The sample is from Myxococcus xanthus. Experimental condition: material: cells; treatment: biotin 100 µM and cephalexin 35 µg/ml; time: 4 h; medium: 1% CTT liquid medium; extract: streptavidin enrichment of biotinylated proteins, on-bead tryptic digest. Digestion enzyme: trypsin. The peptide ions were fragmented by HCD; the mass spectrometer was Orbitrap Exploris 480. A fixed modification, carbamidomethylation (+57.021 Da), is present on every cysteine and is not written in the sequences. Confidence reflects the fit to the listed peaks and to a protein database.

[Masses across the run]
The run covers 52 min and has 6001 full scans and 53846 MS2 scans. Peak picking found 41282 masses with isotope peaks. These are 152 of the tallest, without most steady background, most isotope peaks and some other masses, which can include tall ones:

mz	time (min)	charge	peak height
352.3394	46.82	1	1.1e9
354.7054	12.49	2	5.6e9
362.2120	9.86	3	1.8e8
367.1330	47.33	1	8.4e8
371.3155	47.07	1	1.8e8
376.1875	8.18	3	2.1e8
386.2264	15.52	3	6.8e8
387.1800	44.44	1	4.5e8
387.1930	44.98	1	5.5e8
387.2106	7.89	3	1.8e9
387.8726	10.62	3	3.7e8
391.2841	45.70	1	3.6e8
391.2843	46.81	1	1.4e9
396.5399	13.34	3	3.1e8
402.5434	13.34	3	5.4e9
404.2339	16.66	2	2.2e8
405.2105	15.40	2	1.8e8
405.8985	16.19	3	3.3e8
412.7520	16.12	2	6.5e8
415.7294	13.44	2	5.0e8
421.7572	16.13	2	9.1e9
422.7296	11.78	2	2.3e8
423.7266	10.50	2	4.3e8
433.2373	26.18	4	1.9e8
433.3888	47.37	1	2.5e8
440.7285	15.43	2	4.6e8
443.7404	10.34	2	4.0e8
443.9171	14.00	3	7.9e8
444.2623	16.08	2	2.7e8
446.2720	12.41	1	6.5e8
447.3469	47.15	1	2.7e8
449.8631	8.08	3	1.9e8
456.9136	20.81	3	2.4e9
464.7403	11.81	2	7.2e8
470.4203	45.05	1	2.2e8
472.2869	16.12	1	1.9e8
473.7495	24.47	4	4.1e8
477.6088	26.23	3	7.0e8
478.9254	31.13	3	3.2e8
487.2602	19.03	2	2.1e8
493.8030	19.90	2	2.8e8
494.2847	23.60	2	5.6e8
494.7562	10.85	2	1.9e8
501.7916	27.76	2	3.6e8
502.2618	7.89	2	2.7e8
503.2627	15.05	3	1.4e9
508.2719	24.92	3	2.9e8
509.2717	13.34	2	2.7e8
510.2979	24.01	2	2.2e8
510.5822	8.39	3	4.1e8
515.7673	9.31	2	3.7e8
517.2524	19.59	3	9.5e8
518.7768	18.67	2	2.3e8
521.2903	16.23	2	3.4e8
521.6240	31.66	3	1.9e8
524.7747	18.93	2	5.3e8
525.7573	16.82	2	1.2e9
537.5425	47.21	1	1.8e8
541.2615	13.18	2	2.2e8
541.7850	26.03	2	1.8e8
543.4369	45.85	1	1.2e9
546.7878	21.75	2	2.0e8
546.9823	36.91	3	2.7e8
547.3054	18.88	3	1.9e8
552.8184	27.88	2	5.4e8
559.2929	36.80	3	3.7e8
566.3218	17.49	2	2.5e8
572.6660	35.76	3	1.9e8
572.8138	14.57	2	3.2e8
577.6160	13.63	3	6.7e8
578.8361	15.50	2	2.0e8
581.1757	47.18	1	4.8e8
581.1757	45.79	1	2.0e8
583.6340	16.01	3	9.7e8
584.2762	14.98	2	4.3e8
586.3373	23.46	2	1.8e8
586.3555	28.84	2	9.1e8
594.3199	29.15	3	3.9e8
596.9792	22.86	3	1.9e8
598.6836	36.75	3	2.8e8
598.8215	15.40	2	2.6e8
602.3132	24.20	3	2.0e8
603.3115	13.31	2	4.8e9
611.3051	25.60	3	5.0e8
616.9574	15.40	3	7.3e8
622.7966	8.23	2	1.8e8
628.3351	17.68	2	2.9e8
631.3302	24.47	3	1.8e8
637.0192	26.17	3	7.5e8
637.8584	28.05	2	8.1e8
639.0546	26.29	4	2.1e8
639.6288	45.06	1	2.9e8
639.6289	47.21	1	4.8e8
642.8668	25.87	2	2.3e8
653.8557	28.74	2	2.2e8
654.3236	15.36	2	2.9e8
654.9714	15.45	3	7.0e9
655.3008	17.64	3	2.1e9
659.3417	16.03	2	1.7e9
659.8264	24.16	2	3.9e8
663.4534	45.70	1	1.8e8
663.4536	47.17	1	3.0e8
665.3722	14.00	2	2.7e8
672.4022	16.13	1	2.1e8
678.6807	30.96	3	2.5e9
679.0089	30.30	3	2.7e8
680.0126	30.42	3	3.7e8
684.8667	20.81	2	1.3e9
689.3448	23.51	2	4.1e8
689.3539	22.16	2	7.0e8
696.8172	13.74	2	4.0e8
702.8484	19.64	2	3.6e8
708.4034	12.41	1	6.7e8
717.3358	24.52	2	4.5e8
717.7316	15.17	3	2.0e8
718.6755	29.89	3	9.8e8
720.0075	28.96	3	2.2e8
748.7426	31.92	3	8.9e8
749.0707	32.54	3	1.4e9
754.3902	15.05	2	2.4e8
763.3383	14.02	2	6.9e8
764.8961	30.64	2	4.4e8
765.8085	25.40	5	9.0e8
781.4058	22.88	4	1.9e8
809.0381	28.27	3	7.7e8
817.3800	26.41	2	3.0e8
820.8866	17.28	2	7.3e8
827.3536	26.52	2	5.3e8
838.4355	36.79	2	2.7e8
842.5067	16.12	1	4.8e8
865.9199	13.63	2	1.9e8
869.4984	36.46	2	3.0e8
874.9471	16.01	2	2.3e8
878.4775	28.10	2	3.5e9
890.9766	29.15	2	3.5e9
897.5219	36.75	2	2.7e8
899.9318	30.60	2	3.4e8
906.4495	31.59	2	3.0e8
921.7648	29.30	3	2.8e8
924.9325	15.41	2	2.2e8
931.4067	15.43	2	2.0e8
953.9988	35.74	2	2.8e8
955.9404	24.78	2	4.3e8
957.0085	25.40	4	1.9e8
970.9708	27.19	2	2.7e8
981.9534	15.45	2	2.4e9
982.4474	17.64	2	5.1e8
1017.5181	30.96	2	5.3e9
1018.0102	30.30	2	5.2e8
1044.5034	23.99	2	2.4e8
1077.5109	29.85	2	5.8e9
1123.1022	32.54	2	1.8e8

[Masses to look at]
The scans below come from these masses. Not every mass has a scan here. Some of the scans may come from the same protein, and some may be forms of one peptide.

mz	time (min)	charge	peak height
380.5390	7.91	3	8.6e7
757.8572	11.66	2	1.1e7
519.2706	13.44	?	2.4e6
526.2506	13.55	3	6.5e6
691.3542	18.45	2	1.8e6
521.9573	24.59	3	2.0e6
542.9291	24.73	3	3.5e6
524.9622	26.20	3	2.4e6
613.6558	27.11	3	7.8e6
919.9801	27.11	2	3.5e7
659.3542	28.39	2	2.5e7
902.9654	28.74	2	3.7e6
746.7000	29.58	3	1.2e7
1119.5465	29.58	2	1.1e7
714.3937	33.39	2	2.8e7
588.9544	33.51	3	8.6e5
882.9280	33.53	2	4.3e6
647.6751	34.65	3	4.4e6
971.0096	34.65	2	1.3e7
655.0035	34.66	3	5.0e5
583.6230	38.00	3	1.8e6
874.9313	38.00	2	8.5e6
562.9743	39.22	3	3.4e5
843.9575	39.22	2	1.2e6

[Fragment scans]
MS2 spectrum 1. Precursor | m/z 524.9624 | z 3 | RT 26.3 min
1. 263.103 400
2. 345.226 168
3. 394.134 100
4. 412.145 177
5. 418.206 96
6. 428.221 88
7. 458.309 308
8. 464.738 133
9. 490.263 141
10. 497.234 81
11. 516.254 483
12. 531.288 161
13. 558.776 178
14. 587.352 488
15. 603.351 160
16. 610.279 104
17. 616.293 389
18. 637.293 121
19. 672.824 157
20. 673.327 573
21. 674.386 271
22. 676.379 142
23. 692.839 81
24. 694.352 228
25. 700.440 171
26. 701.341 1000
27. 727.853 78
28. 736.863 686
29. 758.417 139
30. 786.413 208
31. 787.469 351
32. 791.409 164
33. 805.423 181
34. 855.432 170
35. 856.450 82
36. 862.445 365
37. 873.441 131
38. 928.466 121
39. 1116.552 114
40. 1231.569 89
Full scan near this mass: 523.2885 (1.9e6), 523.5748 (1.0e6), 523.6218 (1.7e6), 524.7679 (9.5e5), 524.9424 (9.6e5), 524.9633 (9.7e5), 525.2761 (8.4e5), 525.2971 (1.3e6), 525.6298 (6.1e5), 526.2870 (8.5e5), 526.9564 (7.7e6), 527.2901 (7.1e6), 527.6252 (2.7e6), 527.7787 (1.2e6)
Identified fragments: {"345.226": "y3 +LGR", "458.309": "y4 +L", "587.352": "y5 +E", "700.440": "y6 +L", "787.469": "y7 +S", "673.327": "b7", "786.413": "b8 +I", "873.441": "b9 +S", "855.432": "b9-18", "428.221": "b9-18^2+", "758.417": "a8"}
Putative peptide: VRDTGSGISLELLGR
Confidence in the match: 99%
Source protein: histidine kinase (mokA, Q9AJP5)

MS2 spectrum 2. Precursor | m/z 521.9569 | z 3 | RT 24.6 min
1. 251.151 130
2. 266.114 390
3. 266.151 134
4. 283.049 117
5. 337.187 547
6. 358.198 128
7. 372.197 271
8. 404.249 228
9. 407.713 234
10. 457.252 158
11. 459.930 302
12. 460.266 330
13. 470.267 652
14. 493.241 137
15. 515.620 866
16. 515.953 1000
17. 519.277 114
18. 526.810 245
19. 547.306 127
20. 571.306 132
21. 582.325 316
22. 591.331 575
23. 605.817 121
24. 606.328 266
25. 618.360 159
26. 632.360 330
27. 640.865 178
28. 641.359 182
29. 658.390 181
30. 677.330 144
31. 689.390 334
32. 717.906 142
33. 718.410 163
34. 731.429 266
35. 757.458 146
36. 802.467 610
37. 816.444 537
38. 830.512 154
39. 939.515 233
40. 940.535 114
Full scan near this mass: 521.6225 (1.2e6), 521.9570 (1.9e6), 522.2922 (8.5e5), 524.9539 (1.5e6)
Identified fragments: {"404.249": "y4", "519.277": "y5 +D", "632.360": "y6 +L", "731.429": "y7 +V", "802.467": "y8 +A", "470.267": "y9^2+ +H", "526.810": "y10^2+ +L", "591.331": "y11^2+ +E", "640.865": "y12^2+ +V", "689.390": "y13^2+ +P", "459.930": "y13^3+", "717.906": "y14^2+ +G", "582.325": "y11-18^2+", "266.114": "b3-17", "493.241": "b5-18", "606.328": "b6-18", "372.197": "b7-18^2+", "407.713": "b8-18^2+", "457.252": "b9-18^2+", "571.306": "b11-18^2+", "515.620": "p-18^3+", "515.953": "p-17^3+", "251.151": "internal LH", "460.266": "y13^3+ isotope", "718.410": "y14^2+ isotope"}
Putative peptide: QGPVELHAVLDSAVK as its M+1 isotope
Confidence in the match: 99%
Source protein: histidine kinase (mokA, Q9AJP5)

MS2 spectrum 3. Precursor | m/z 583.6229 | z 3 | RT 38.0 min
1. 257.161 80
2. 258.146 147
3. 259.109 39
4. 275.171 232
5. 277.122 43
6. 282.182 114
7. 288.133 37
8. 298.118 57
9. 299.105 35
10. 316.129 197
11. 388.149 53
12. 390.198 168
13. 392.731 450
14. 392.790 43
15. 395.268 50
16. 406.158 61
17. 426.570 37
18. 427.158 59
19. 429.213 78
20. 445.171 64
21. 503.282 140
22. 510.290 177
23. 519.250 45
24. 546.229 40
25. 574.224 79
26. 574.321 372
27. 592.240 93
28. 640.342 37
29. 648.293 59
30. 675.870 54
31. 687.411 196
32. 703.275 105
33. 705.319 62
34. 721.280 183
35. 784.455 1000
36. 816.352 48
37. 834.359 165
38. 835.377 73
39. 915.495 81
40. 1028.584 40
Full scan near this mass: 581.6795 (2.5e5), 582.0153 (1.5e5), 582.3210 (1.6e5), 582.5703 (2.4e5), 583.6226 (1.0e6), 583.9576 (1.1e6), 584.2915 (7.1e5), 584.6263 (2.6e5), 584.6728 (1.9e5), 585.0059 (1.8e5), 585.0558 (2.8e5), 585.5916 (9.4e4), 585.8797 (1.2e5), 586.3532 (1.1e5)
Identified fragments: {"275.171": "y2 +QK", "390.198": "y3 +D", "503.282": "y4 +L", "574.321": "y5 +A", "687.411": "y6 +L", "784.455": "y7 +P", "392.731": "y7^2+", "915.495": "y8 +M", "1028.584": "y9 +L", "277.122": "b2 +EF", "406.158": "b3 +E", "592.240": "b4 +W", "721.280": "b5 +E", "834.359": "b6 +L", "257.161": "y2-18", "258.146": "y2-17", "259.109": "b2-18", "388.149": "b3-18", "574.224": "b4-18", "703.275": "b5-18", "816.352": "b6-18", "282.182": "internal PLA", "288.133": "internal EW-28", "298.118": "internal EW-18", "316.129": "internal EW", "395.268": "internal PLAL", "427.158": "internal EWE-18", "429.213": "internal WEL", "445.171": "internal EWE", "510.290": "internal PLALD"}
Putative peptide: EFEWELMPLALDQK
Confidence in the match: 99%
Source protein: Oxidoreductase, aldo/keto reductase family (MXAN_7043, Q1CWR7)

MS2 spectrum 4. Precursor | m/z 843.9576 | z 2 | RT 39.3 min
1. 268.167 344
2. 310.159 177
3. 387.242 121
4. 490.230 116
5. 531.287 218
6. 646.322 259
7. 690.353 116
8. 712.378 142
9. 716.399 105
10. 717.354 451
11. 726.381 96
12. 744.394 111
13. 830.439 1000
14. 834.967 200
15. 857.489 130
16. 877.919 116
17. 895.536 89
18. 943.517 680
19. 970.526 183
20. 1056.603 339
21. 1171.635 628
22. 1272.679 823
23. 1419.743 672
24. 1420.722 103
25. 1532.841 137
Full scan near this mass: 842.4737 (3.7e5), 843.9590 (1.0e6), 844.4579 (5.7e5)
Identified fragments: {"531.287": "y4", "646.322": "y5 +D", "717.354": "y6 +A", "830.439": "y7 +L", "943.517": "y8 +L", "1056.603": "y9 +L", "1171.635": "y10 +D", "1272.679": "y11 +T", "1419.743": "y12 +F", "1532.841": "y13 +I", "268.167": "b3 +GPI", "744.394": "b7", "857.489": "b8 +L", "726.381": "b7-18", "716.399": "a7", "834.967": "p-18^2+"}
Putative peptide: GPIFTDLLLADEINR
Confidence in the match: 99%
Source protein: Transcriptional regulator (MXAN_2475, Q1D9H8)

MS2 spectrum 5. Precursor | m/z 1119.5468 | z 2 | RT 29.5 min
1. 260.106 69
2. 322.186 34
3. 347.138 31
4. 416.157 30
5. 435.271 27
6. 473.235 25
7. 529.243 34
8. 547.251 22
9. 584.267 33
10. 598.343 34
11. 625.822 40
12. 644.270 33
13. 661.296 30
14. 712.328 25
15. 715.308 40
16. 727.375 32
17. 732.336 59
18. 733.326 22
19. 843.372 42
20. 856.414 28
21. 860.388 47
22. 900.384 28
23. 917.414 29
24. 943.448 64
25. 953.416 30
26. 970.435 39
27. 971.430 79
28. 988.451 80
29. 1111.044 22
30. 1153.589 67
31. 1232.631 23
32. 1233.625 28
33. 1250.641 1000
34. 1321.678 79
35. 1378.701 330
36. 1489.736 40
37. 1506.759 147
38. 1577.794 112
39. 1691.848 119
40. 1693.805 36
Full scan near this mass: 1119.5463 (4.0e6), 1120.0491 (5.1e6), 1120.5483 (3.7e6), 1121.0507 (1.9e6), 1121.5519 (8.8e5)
Identified fragments: {"322.186": "y2 +FR", "435.271": "y3 +L", "727.375": "y5 +EY", "856.414": "y6 +E", "943.448": "y7 +S", "1153.589": "y9 +PL", "1250.641": "y10 +P", "625.822": "y10^2+", "1321.678": "y11 +A", "1378.701": "y12 +G", "1506.759": "y13 +Q", "1577.794": "y14 +A", "1691.848": "y15 +N", "260.106": "b2 +MQ", "347.138": "b3 +S", "547.251": "b5 +SL", "661.296": "b6 +N", "732.336": "b7 +A", "860.388": "b8 +Q", "917.414": "b9 +G", "988.451": "b10 +A", "1232.631": "y10-18", "1233.625": "y10-17", "1489.736": "y13-17", "416.157": "b4-18", "529.243": "b5-18", "644.270": "b6-17", "715.308": "b7-17", "843.372": "b8-17", "900.384": "b9-17", "970.435": "b10-18", "971.430": "b10-17", "1111.044": "p-17^2+"}
Putative peptide: MQSSLNAQGAPPLSEEYLFR
Confidence in the match: 99%
Source protein: Oxidoreductase, aldo/keto reductase family (MXAN_7043, Q1CWR7)

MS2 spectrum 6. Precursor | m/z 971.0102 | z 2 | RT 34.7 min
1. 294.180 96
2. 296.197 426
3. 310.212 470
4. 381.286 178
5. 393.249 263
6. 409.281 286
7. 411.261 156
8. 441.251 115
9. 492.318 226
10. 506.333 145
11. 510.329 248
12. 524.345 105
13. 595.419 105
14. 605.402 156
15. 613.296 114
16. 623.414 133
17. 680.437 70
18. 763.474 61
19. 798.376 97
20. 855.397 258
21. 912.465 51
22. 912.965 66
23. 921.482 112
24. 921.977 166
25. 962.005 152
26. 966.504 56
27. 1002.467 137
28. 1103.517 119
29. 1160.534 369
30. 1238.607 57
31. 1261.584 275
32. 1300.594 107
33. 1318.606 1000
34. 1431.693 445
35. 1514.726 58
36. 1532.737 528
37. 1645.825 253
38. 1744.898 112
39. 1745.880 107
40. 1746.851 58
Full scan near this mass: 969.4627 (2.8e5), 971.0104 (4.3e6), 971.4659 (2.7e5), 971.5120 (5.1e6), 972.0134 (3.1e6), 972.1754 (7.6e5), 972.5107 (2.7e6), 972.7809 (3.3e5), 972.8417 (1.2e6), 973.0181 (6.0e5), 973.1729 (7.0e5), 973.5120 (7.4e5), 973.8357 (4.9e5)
Identified fragments: {"294.180": "y2 +FK", "441.251": "y3 +F", "613.296": "y5 +GD", "798.376": "y7 +GQ", "855.397": "y8 +G", "1002.467": "y9 +F", "1103.517": "y10 +T", "1160.534": "y11 +G", "1261.584": "y12 +T", "1318.606": "y13 +G", "1431.693": "y14 +L", "1532.737": "y15 +T", "1645.825": "y16 +L", "1744.898": "y17 +V", "921.482": "y18^2+ +P", "296.197": "b3 +VPV", "409.281": "b4 +L", "510.329": "b5 +T", "623.414": "b6 +L", "680.437": "b7 +G", "1300.594": "y13-18", "1514.726": "y15-18", "912.465": "y18-18^2+", "912.965": "y18-17^2+", "492.318": "b5-18", "605.402": "b6-18", "763.474": "b8-18", "381.286": "a4", "595.419": "a6", "962.005": "p-18^2+", "310.212": "internal PVL", "411.261": "internal PVLT", "524.345": "internal PVLTL", "921.977": "y18^2+ isotope"}
Putative peptide: VPVLTLGTGTFGGQGDFFK
Confidence in the match: 99%
Source protein: Oxidoreductase, aldo/keto reductase family (MXAN_7043, Q1CWR7)

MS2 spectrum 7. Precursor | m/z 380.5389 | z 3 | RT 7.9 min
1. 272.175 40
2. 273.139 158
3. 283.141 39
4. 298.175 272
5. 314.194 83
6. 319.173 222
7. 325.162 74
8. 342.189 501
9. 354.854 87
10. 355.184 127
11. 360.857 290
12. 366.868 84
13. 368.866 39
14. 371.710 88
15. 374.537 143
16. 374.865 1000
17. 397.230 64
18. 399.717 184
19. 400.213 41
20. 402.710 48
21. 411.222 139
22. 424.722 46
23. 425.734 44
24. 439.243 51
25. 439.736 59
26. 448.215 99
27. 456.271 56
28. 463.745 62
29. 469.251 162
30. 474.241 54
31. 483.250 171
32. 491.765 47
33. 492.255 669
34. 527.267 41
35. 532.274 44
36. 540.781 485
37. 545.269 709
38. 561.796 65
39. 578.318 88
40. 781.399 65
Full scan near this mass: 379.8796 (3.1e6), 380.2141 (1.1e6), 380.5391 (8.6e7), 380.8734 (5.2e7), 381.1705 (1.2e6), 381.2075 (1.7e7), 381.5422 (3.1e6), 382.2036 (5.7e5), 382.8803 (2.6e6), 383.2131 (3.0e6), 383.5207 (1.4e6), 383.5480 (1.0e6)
Identified fragments: {"319.173": "y3 +GSR", "448.215": "y4 +E", "545.269": "y5 +P", "273.139": "y5^2+", "399.717": "y7^2+ +PR", "463.745": "y8^2+ +Q", "492.255": "y9^2+ +G", "342.189": "b3 +RGQ", "439.243": "b4 +P", "298.175": "b5^2+ +R", "411.222": "b7^2+ +PE", "439.736": "b8^2+ +G", "483.250": "b9^2+ +S", "781.399": "y7-17", "325.162": "b3-17", "578.318": "b5-17", "402.710": "b7-17^2+", "474.241": "b9-18^2+", "314.194": "a3", "374.537": "p-18^3+", "374.865": "p-17^3+", "283.141": "internal GQP"}
Putative peptide: RGQPRPEGSR
Confidence in the match: 99%
Source protein: Oxidoreductase, aldo/keto reductase family (MXAN_7043, Q1CWR7)

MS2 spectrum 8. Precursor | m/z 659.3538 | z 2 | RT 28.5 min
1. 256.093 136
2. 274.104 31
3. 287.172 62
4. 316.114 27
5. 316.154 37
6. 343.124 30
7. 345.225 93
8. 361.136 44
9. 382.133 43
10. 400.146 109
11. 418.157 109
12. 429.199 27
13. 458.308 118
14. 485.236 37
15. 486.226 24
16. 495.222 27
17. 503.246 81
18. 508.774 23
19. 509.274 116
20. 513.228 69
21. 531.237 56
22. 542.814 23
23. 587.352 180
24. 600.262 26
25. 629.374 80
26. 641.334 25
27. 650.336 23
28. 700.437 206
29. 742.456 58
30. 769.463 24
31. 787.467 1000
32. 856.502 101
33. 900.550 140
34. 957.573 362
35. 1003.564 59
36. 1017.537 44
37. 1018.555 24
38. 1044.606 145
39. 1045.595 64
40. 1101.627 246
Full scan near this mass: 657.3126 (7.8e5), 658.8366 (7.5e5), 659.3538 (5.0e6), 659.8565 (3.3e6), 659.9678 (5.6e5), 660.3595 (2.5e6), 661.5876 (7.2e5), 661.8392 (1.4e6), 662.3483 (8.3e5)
Compared with scan 1, the neutral mass is about 255.17 Da lighter. Shared peaks include that scan's y3, y4, y5, y6 and y7. Moved by the same mass: that scan's b7 to 418.157 (b5 here), b8 to 531.237 (b6 here).
Identified fragments: {"345.225": "y3 +LGR", "458.308": "y4 +L", "587.352": "y5 +E", "700.437": "y6 +L", "787.467": "y7 +S", "900.550": "y8 +I", "957.573": "y9 +G", "1044.606": "y10 +S", "1101.627": "y11 +G", "274.104": "b3 +DTG", "361.136": "b4 +S", "418.157": "b5 +G", "531.237": "b6 +I", "769.463": "y7-18", "256.093": "b3-18", "343.124": "b4-18", "400.146": "b5-18", "513.228": "b6-18", "600.262": "b7-18", "503.246": "a6"}
Putative peptide: DTGSGISLELLGR
Confidence in the match: 99%
Source protein: histidine kinase (mokA, Q9AJP5)

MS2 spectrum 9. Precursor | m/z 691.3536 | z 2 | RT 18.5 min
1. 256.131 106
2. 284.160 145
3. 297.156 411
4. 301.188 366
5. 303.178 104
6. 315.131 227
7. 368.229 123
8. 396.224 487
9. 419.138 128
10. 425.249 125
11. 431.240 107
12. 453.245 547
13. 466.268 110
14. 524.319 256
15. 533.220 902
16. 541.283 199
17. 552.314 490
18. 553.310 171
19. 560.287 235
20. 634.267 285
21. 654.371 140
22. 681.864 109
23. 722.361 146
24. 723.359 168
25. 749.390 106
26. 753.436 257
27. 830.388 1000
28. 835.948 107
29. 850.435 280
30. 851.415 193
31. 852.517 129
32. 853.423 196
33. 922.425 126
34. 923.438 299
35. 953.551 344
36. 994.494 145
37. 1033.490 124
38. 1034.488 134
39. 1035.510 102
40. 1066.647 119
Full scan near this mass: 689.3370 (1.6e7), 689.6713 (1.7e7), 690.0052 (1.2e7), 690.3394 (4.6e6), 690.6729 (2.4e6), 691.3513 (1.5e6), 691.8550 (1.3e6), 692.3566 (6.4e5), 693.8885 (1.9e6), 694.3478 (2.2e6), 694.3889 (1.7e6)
Identified fragments: {"533.220": "y6", "634.267": "y7 +T", "830.388": "y9 +PV", "453.245": "b6", "552.314": "b7 +V", "425.249": "a6", "524.319": "a7", "256.131": "internal PAS", "297.156": "internal PGAA", "396.224": "internal PGAAV", "466.268": "internal PVTPA"}
Putative peptide: GVPGAAVPVTPASSGD
Confidence in the match: 80%
Source protein: histidine kinase (mokA, Q9AJP5), if the peptide is right

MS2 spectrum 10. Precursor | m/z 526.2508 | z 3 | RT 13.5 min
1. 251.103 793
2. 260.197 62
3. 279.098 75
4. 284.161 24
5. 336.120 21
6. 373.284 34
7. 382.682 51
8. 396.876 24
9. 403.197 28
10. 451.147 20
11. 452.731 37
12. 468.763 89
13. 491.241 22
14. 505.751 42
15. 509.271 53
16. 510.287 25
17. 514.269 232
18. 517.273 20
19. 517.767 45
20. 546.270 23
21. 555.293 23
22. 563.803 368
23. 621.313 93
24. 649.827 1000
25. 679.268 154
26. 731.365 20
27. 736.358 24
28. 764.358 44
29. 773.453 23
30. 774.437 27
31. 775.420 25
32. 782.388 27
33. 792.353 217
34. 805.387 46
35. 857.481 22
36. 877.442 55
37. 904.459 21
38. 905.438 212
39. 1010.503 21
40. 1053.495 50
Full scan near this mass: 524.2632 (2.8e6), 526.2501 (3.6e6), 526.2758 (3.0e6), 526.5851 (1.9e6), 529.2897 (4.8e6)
Identified fragments: {"546.270": "y5", "514.269": "y9^2+", "563.803": "y10^2+ +V", "621.313": "y11^2+ +D", "649.827": "y12^2+ +G", "731.365": "y13^2+ +Y", "279.098": "b2 +DY", "336.120": "b3 +G", "451.147": "b4 +D", "1010.503": "y9-17", "505.751": "y9-17^2+", "555.293": "y10-17^2+", "251.103": "a2"}
Putative peptide: DYGDVPRVEGNEAR
Confidence in the match: 90%
Source protein: histidine kinase (mokA, Q9AJP5)
Likely co-fragmented peptide: DYERDIIK, 2+, precursor 526.27. Ions: y2 260.197, y3 373.284, b5 679.268, y6 773.453, b6 792.353, b7 905.438

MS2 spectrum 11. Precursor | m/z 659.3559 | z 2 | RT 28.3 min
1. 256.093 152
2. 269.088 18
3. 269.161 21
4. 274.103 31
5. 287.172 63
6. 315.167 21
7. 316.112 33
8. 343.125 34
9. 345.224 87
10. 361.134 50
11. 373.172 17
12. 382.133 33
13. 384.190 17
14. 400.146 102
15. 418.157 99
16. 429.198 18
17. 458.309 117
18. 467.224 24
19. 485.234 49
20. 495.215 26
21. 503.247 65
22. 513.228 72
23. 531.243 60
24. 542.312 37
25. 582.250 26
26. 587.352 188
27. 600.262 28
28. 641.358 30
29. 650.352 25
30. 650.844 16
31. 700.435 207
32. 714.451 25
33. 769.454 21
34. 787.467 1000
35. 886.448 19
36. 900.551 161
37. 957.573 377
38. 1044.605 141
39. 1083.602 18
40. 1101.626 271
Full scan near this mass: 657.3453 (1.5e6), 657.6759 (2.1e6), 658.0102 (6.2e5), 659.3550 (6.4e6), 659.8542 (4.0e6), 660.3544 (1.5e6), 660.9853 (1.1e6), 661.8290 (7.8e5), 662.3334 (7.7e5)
Same precursor as scan 8 and at about the same time. Recurring here: that scan's y4, y5, y6, y7, y8, y9, y10 and y11.
Identified fragments: {"345.224": "y3 +LGR", "458.309": "y4 +L", "587.352": "y5 +E", "700.435": "y6 +L", "787.467": "y7 +S", "900.551": "y8 +I", "957.573": "y9 +G", "1044.605": "y10 +S", "1101.626": "y11 +G", "274.103": "b3 +DTG", "361.134": "b4 +S", "418.157": "b5 +G", "531.243": "b6 +I", "769.454": "y7-18", "542.312": "y11-18^2+", "256.093": "b3-18", "343.125": "b4-18", "400.146": "b5-18", "513.228": "b6-18", "600.262": "b7-18", "503.247": "a6", "650.352": "p-18^2+", "650.844": "p-17^2+", "315.167": "internal GSGI"}
Putative peptide: DTGSGISLELLGR
Confidence in the match: 99%
Source protein: histidine kinase (mokA, Q9AJP5)

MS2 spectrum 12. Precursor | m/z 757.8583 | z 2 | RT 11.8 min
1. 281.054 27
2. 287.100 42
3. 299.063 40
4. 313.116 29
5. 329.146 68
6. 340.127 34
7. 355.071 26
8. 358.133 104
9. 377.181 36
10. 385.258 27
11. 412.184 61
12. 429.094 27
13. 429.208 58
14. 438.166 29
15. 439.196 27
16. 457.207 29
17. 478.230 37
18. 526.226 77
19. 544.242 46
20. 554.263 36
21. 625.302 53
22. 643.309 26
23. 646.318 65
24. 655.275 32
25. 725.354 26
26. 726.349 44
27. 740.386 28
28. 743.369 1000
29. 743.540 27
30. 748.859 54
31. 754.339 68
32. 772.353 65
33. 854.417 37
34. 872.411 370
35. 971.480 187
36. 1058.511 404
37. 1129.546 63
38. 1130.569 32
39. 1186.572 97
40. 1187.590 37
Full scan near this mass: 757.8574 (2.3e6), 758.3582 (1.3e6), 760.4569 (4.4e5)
Identified fragments: {"377.181": "y3 +SDR", "478.230": "y4 +T", "646.318": "y6 +PA", "743.369": "y7 +P", "872.411": "y8 +E", "971.480": "y9 +V", "1058.511": "y10 +S", "1129.546": "y11 +A", "1186.572": "y12 +G", "329.146": "b4", "457.207": "b6 +GA", "544.242": "b7 +S", "643.309": "b8 +V", "772.353": "b9 +E", "725.354": "y7-18", "726.349": "y7-17", "854.417": "y8-18", "439.196": "b6-18", "526.226": "b7-18", "625.302": "b8-18", "754.339": "b9-18", "429.208": "a6", "748.859": "p-18^2+", "287.100": "internal GGDG"}
Putative peptide: VGGDGASVEPPATSDR
Confidence in the match: 99%
Source protein: histidine kinase (mokA, Q9AJP5)

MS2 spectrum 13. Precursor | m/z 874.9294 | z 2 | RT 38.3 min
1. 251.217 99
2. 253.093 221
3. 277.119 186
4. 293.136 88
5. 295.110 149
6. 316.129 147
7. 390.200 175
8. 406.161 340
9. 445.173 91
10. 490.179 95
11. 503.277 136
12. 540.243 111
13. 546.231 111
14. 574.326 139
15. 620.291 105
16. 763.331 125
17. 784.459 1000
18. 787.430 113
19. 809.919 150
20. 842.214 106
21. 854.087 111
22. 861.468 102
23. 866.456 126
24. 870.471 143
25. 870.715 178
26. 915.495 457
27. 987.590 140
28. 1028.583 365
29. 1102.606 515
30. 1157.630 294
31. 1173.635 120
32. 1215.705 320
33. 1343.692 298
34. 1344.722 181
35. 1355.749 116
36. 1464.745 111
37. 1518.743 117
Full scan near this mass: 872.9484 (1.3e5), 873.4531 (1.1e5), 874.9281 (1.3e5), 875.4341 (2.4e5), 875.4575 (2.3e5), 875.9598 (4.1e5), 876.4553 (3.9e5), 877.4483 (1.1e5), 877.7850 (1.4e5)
The same neutral mass as scan 3, at another charge and at about the same time. The peaks in common include that scan's b2, b3, y3, y4, y5, y7, y8 and y9.
Identified fragments: {"390.200": "y3 +DQK", "503.277": "y4 +L", "574.326": "y5 +A", "784.459": "y7 +PL", "915.495": "y8 +M", "1028.583": "y9 +L", "1157.630": "y10 +E", "1343.692": "y11 +W", "277.119": "b2 +EF", "406.161": "b3 +E", "316.129": "internal EW", "445.173": "internal EWE"}
Putative peptide: EFEWELMPLALDQK
Confidence in the match: 99%
Source protein: Oxidoreductase, aldo/keto reductase family (MXAN_7043, Q1CWR7)

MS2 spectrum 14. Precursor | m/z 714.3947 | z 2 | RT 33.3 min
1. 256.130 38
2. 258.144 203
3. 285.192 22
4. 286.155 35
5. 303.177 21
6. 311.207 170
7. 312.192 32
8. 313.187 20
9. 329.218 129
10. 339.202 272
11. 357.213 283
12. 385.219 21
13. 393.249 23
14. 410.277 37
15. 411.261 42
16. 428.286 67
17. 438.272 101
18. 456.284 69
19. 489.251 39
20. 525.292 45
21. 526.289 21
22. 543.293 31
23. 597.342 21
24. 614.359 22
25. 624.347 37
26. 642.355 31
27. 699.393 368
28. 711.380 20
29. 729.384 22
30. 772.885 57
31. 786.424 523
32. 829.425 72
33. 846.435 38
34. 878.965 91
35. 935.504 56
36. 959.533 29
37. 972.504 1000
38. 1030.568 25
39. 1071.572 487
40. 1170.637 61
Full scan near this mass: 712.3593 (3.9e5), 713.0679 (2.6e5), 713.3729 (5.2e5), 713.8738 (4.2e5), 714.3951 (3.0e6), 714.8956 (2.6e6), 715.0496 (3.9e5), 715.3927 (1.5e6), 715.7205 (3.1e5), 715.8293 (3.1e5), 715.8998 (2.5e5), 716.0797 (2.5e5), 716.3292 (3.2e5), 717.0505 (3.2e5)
Identified fragments: {"489.251": "y4", "699.393": "y6 +PL", "786.424": "y7 +S", "972.504": "y8 +W", "1071.572": "y9 +V", "1170.637": "y10 +V", "258.144": "b3 +VGT", "357.213": "b4 +V", "456.284": "b5 +V", "642.355": "b6 +W", "339.202": "b4-18", "438.272": "b5-18", "624.347": "b6-18", "711.380": "b7-18", "329.218": "a4", "428.286": "a5", "286.155": "internal VW"}
Putative peptide: VGTVVWSPLGWAR
Confidence in the match: 99%
Source protein: Oxidoreductase, aldo/keto reductase family (MXAN_7043, Q1CWR7)

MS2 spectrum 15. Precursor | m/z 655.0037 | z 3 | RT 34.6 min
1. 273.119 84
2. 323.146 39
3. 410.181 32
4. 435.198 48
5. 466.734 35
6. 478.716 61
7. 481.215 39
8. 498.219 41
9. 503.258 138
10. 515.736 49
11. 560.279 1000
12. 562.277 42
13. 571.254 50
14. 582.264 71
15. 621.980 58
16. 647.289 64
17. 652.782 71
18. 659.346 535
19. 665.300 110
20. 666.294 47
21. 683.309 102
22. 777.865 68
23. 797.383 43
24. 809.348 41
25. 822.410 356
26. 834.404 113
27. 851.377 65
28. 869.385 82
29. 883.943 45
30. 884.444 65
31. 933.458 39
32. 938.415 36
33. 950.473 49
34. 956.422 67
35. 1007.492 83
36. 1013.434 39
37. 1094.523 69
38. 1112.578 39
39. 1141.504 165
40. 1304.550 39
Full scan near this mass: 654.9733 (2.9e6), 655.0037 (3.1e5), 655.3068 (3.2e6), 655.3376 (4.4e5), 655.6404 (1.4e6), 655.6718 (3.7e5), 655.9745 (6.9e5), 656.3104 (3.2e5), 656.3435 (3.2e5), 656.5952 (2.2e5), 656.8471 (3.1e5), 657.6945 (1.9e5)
Identified fragments: {"777.865": "y15^2+", "834.404": "y16^2+ +L", "883.943": "y17^2+ +V", "621.980": "y18^3+ +P", "884.444": "y17^2+ isotope"}
Putative peptide: VPVLTLGTGTFGGQGDFFK + a sodium ion in place of a proton (+21.982 Da) (site open)
Confidence in the match: 40%
Source protein: Oxidoreductase, aldo/keto reductase family (MXAN_7043, Q1CWR7), if the peptide is right

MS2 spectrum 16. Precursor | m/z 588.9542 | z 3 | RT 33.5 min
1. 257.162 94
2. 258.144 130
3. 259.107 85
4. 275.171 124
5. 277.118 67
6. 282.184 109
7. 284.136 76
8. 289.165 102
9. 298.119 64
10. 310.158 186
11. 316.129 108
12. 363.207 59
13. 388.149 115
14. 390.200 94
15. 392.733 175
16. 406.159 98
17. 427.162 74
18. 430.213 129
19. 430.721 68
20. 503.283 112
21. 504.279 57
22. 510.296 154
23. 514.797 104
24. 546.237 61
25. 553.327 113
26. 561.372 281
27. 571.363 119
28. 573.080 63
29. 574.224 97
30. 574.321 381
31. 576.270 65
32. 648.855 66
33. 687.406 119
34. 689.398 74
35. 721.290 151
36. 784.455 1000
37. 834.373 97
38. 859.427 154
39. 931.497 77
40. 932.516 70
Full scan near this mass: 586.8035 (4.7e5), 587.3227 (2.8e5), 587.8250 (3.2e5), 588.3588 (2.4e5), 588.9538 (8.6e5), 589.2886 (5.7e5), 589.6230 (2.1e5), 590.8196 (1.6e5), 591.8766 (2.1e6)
Compared with scan 3, this peptide measures about 15.99 Da heavier. The peaks in common include scan 3's b6, y2, y3, y4, y5, y6, y7 and y7^2+. Moved by the same mass: scan 3's y8 to 931.497.
Identified fragments: {"275.171": "y2 +QK", "390.200": "y3 +D", "503.283": "y4 +L", "574.321": "y5 +A", "687.406": "y6 +L", "784.455": "y7 +P", "392.733": "y7^2+", "931.497": "y8 +M[+15.9949]", "277.118": "b2 +EF", "406.159": "b3 +E", "721.290": "b5 +WE", "834.373": "b6 +L", "257.162": "y2-18", "258.144": "y2-17", "259.107": "b2-18", "388.149": "b3-18", "574.224": "b4-18", "282.184": "internal PLA", "298.119": "internal EW-18", "316.129": "internal EW", "510.296": "internal PLALD"}
Putative peptide: EFEWELM[+15.9949]PLALDQK
Confidence in the match: 99%
Source protein: Oxidoreductase, aldo/keto reductase family (MXAN_7043, Q1CWR7)

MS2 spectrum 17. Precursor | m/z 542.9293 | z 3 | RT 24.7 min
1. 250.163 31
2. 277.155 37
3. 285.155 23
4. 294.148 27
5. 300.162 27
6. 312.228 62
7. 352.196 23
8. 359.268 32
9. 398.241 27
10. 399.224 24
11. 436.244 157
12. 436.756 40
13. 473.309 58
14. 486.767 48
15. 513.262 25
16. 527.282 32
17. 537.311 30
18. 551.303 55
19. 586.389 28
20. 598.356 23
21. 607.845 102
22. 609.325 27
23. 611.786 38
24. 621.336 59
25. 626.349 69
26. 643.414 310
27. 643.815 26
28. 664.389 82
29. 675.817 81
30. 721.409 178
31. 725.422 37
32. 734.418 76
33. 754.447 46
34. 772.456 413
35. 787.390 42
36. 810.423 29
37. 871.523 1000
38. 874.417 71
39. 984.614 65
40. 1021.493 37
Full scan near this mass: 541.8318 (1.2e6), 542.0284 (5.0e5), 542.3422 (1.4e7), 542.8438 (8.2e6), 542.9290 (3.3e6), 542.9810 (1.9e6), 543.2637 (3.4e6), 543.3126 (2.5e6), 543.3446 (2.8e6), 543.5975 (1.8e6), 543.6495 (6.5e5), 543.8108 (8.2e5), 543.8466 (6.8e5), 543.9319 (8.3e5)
Identified fragments: {"294.148": "y2 +M[+15.9949]K", "787.390": "y6", "874.417": "y7 +S", "1021.493": "y8 +F", "611.786": "y10^2+ +SN", "675.817": "y12^2+ +GA", "277.155": "b2 +YI", "810.423": "y7-64", "643.815": "y12-64^2+"}
Putative peptide: YIGASNFSGWHLM[+15.9949]K
Confidence in the match: 90%
Source protein: Oxidoreductase, aldo/keto reductase family (MXAN_7043, Q1CWR7)
Likely co-fragmented peptide: VIVEGINLVK, 2+, precursor 542.34. Ions: b3 312.228, y4 473.309, y5 586.389, y6 643.414, b7 725.422, y7 772.456, y8 871.523, y9 984.614

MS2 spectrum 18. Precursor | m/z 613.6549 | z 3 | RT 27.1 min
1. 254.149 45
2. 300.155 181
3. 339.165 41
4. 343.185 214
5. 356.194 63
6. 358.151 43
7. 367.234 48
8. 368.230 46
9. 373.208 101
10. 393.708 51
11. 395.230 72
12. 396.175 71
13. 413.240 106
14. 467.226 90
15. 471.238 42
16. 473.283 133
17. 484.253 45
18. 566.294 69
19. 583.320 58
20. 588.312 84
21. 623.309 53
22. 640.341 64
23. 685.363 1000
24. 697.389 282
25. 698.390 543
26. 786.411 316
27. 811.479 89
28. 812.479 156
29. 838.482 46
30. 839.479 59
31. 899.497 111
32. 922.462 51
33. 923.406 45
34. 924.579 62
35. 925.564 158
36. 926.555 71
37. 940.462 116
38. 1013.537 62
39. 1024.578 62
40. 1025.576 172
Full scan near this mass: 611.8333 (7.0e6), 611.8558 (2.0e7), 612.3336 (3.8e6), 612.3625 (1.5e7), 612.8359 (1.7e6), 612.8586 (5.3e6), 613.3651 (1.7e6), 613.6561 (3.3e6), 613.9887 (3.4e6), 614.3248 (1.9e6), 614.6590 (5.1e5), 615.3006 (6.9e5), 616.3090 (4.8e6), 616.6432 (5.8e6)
Identified fragments: {"473.283": "y4", "588.312": "y5 +D", "685.363": "y6 +P", "343.185": "y6^2+", "786.411": "y7 +T", "393.708": "y7^2+", "899.497": "y8 +L", "1013.537": "y9 +N", "356.194": "b3 +QNL", "484.253": "b5 +GA", "583.320": "b6 +V", "640.341": "b7 +G", "940.462": "b9 +WN", "339.165": "b3-17", "467.226": "b5-17", "566.294": "b6-17", "623.309": "b7-17", "358.151": "internal GWN", "471.238": "internal GWNL"}
Putative peptide: QNLGAVGWNLTPDQVAR
Confidence in the match: 99%
Source protein: Oxidoreductase, aldo/keto reductase family (MXAN_7043, Q1CWR7)

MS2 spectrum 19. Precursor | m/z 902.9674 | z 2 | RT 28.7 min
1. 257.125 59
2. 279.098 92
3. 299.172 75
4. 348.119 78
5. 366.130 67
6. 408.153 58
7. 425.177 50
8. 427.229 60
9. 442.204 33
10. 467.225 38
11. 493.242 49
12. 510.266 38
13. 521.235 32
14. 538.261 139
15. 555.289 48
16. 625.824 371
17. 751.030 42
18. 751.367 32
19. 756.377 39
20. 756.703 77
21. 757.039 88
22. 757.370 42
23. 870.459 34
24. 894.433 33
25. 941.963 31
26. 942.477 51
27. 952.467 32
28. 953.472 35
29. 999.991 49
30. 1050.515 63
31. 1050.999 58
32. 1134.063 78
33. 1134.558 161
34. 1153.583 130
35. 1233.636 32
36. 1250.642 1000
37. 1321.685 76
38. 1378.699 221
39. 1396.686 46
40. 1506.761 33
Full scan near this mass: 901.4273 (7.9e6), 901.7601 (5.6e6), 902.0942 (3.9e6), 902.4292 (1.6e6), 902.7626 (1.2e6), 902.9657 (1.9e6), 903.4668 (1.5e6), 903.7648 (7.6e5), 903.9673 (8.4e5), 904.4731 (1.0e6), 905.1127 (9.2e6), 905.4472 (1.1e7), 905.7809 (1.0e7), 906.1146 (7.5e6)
Relative to scan 5, this peptide measures about 433.16 Da lighter. Recurring here: that scan's y9, y10, y10^2+, y11, y12 and y13. Moved by the same mass: that scan's b7 to 299.172 (b3 here), b8 to 427.229 (b4 here), b10 to 555.289 (b6 here).
Identified fragments: {"1153.583": "y9", "1250.642": "y10 +P", "625.824": "y10^2+", "1321.685": "y11 +A", "1378.699": "y12 +G", "1506.761": "y13 +Q", "299.172": "b3 +LNA", "427.229": "b4 +Q", "555.289": "b6 +GA", "467.225": "b5-17", "538.261": "b6-17", "257.125": "internal AQG"}
Putative peptide: LNAQGAPPLSEEYLFR
Confidence in the match: 90%
Source protein: Oxidoreductase, aldo/keto reductase family (MXAN_7043, Q1CWR7)

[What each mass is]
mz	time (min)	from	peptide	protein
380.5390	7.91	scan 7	RGQPRPEGSR	Oxidoreductase, aldo/keto reductase family (Q1CWR7)
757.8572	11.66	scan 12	VGGDGASVEPPATSDR	mokA
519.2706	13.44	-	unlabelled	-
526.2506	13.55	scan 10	DYGDVPRVEGNEAR	mokA
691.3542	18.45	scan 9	GVPGAAVPVTPASSGD (uncertain)	mokA, if the peptide is right
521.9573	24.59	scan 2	QGPVELHAVLDSAVK as its M+1 isotope	mokA
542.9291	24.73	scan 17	YIGASNFSGWHLM[+15.9949]K	Oxidoreductase, aldo/keto reductase family (Q1CWR7)
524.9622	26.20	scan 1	VRDTGSGISLELLGR	mokA
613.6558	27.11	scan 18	QNLGAVGWNLTPDQVAR	Oxidoreductase, aldo/keto reductase family (Q1CWR7)
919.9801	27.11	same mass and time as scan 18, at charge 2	QNLGAVGWNLTPDQVAR	Oxidoreductase, aldo/keto reductase family (Q1CWR7)
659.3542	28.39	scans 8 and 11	DTGSGISLELLGR	mokA
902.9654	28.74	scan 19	LNAQGAPPLSEEYLFR	Oxidoreductase, aldo/keto reductase family (Q1CWR7)
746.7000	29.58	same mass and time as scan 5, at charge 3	MQSSLNAQGAPPLSEEYLFR	Oxidoreductase, aldo/keto reductase family (Q1CWR7)
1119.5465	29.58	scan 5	MQSSLNAQGAPPLSEEYLFR	Oxidoreductase, aldo/keto reductase family (Q1CWR7)
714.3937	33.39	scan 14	VGTVVWSPLGWAR	Oxidoreductase, aldo/keto reductase family (Q1CWR7)
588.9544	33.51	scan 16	EFEWELM[+15.9949]PLALDQK	Oxidoreductase, aldo/keto reductase family (Q1CWR7)
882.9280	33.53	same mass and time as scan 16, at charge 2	EFEWELM[+15.9949]PLALDQK	Oxidoreductase, aldo/keto reductase family (Q1CWR7)
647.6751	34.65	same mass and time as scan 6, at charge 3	VPVLTLGTGTFGGQGDFFK	Oxidoreductase, aldo/keto reductase family (Q1CWR7)
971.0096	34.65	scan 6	VPVLTLGTGTFGGQGDFFK	Oxidoreductase, aldo/keto reductase family (Q1CWR7)
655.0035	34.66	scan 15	VPVLTLGTGTFGGQGDFFK, carrying a sodium ion in place of a proton (+21.982 Da) at an undetermined site (only a guess)	Oxidoreductase, aldo/keto reductase family (Q1CWR7), if the peptide is right
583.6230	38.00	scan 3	EFEWELMPLALDQK	Oxidoreductase, aldo/keto reductase family (Q1CWR7)
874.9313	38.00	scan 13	EFEWELMPLALDQK	Oxidoreductase, aldo/keto reductase family (Q1CWR7)
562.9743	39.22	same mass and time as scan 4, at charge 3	GPIFTDLLLADEINR	Transcriptional regulator (Q1D9H8)
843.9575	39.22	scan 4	GPIFTDLLLADEINR	Transcriptional regulator (Q1D9H8)

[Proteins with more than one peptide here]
- Scans 1, 2, 8, 10, 11 and 12: 5 peptides of histidine kinase (mokA, Q9AJP5). These scans cover residues 882-896, 911-924, 966-980 and 1038-1053 of its 1384 residues. Scan 9 may belong here too.
- Scans 3, 5, 6, 7, 13, 14, 16, 17, 18 and 19: 8 peptides of Oxidoreductase, aldo/keto reductase family (MXAN_7043, Q1CWR7). These scans cover residues 15-33, 156-169, 195-221, 228-257 and 302-318 of its 348 residues. Scan 15 may belong here too.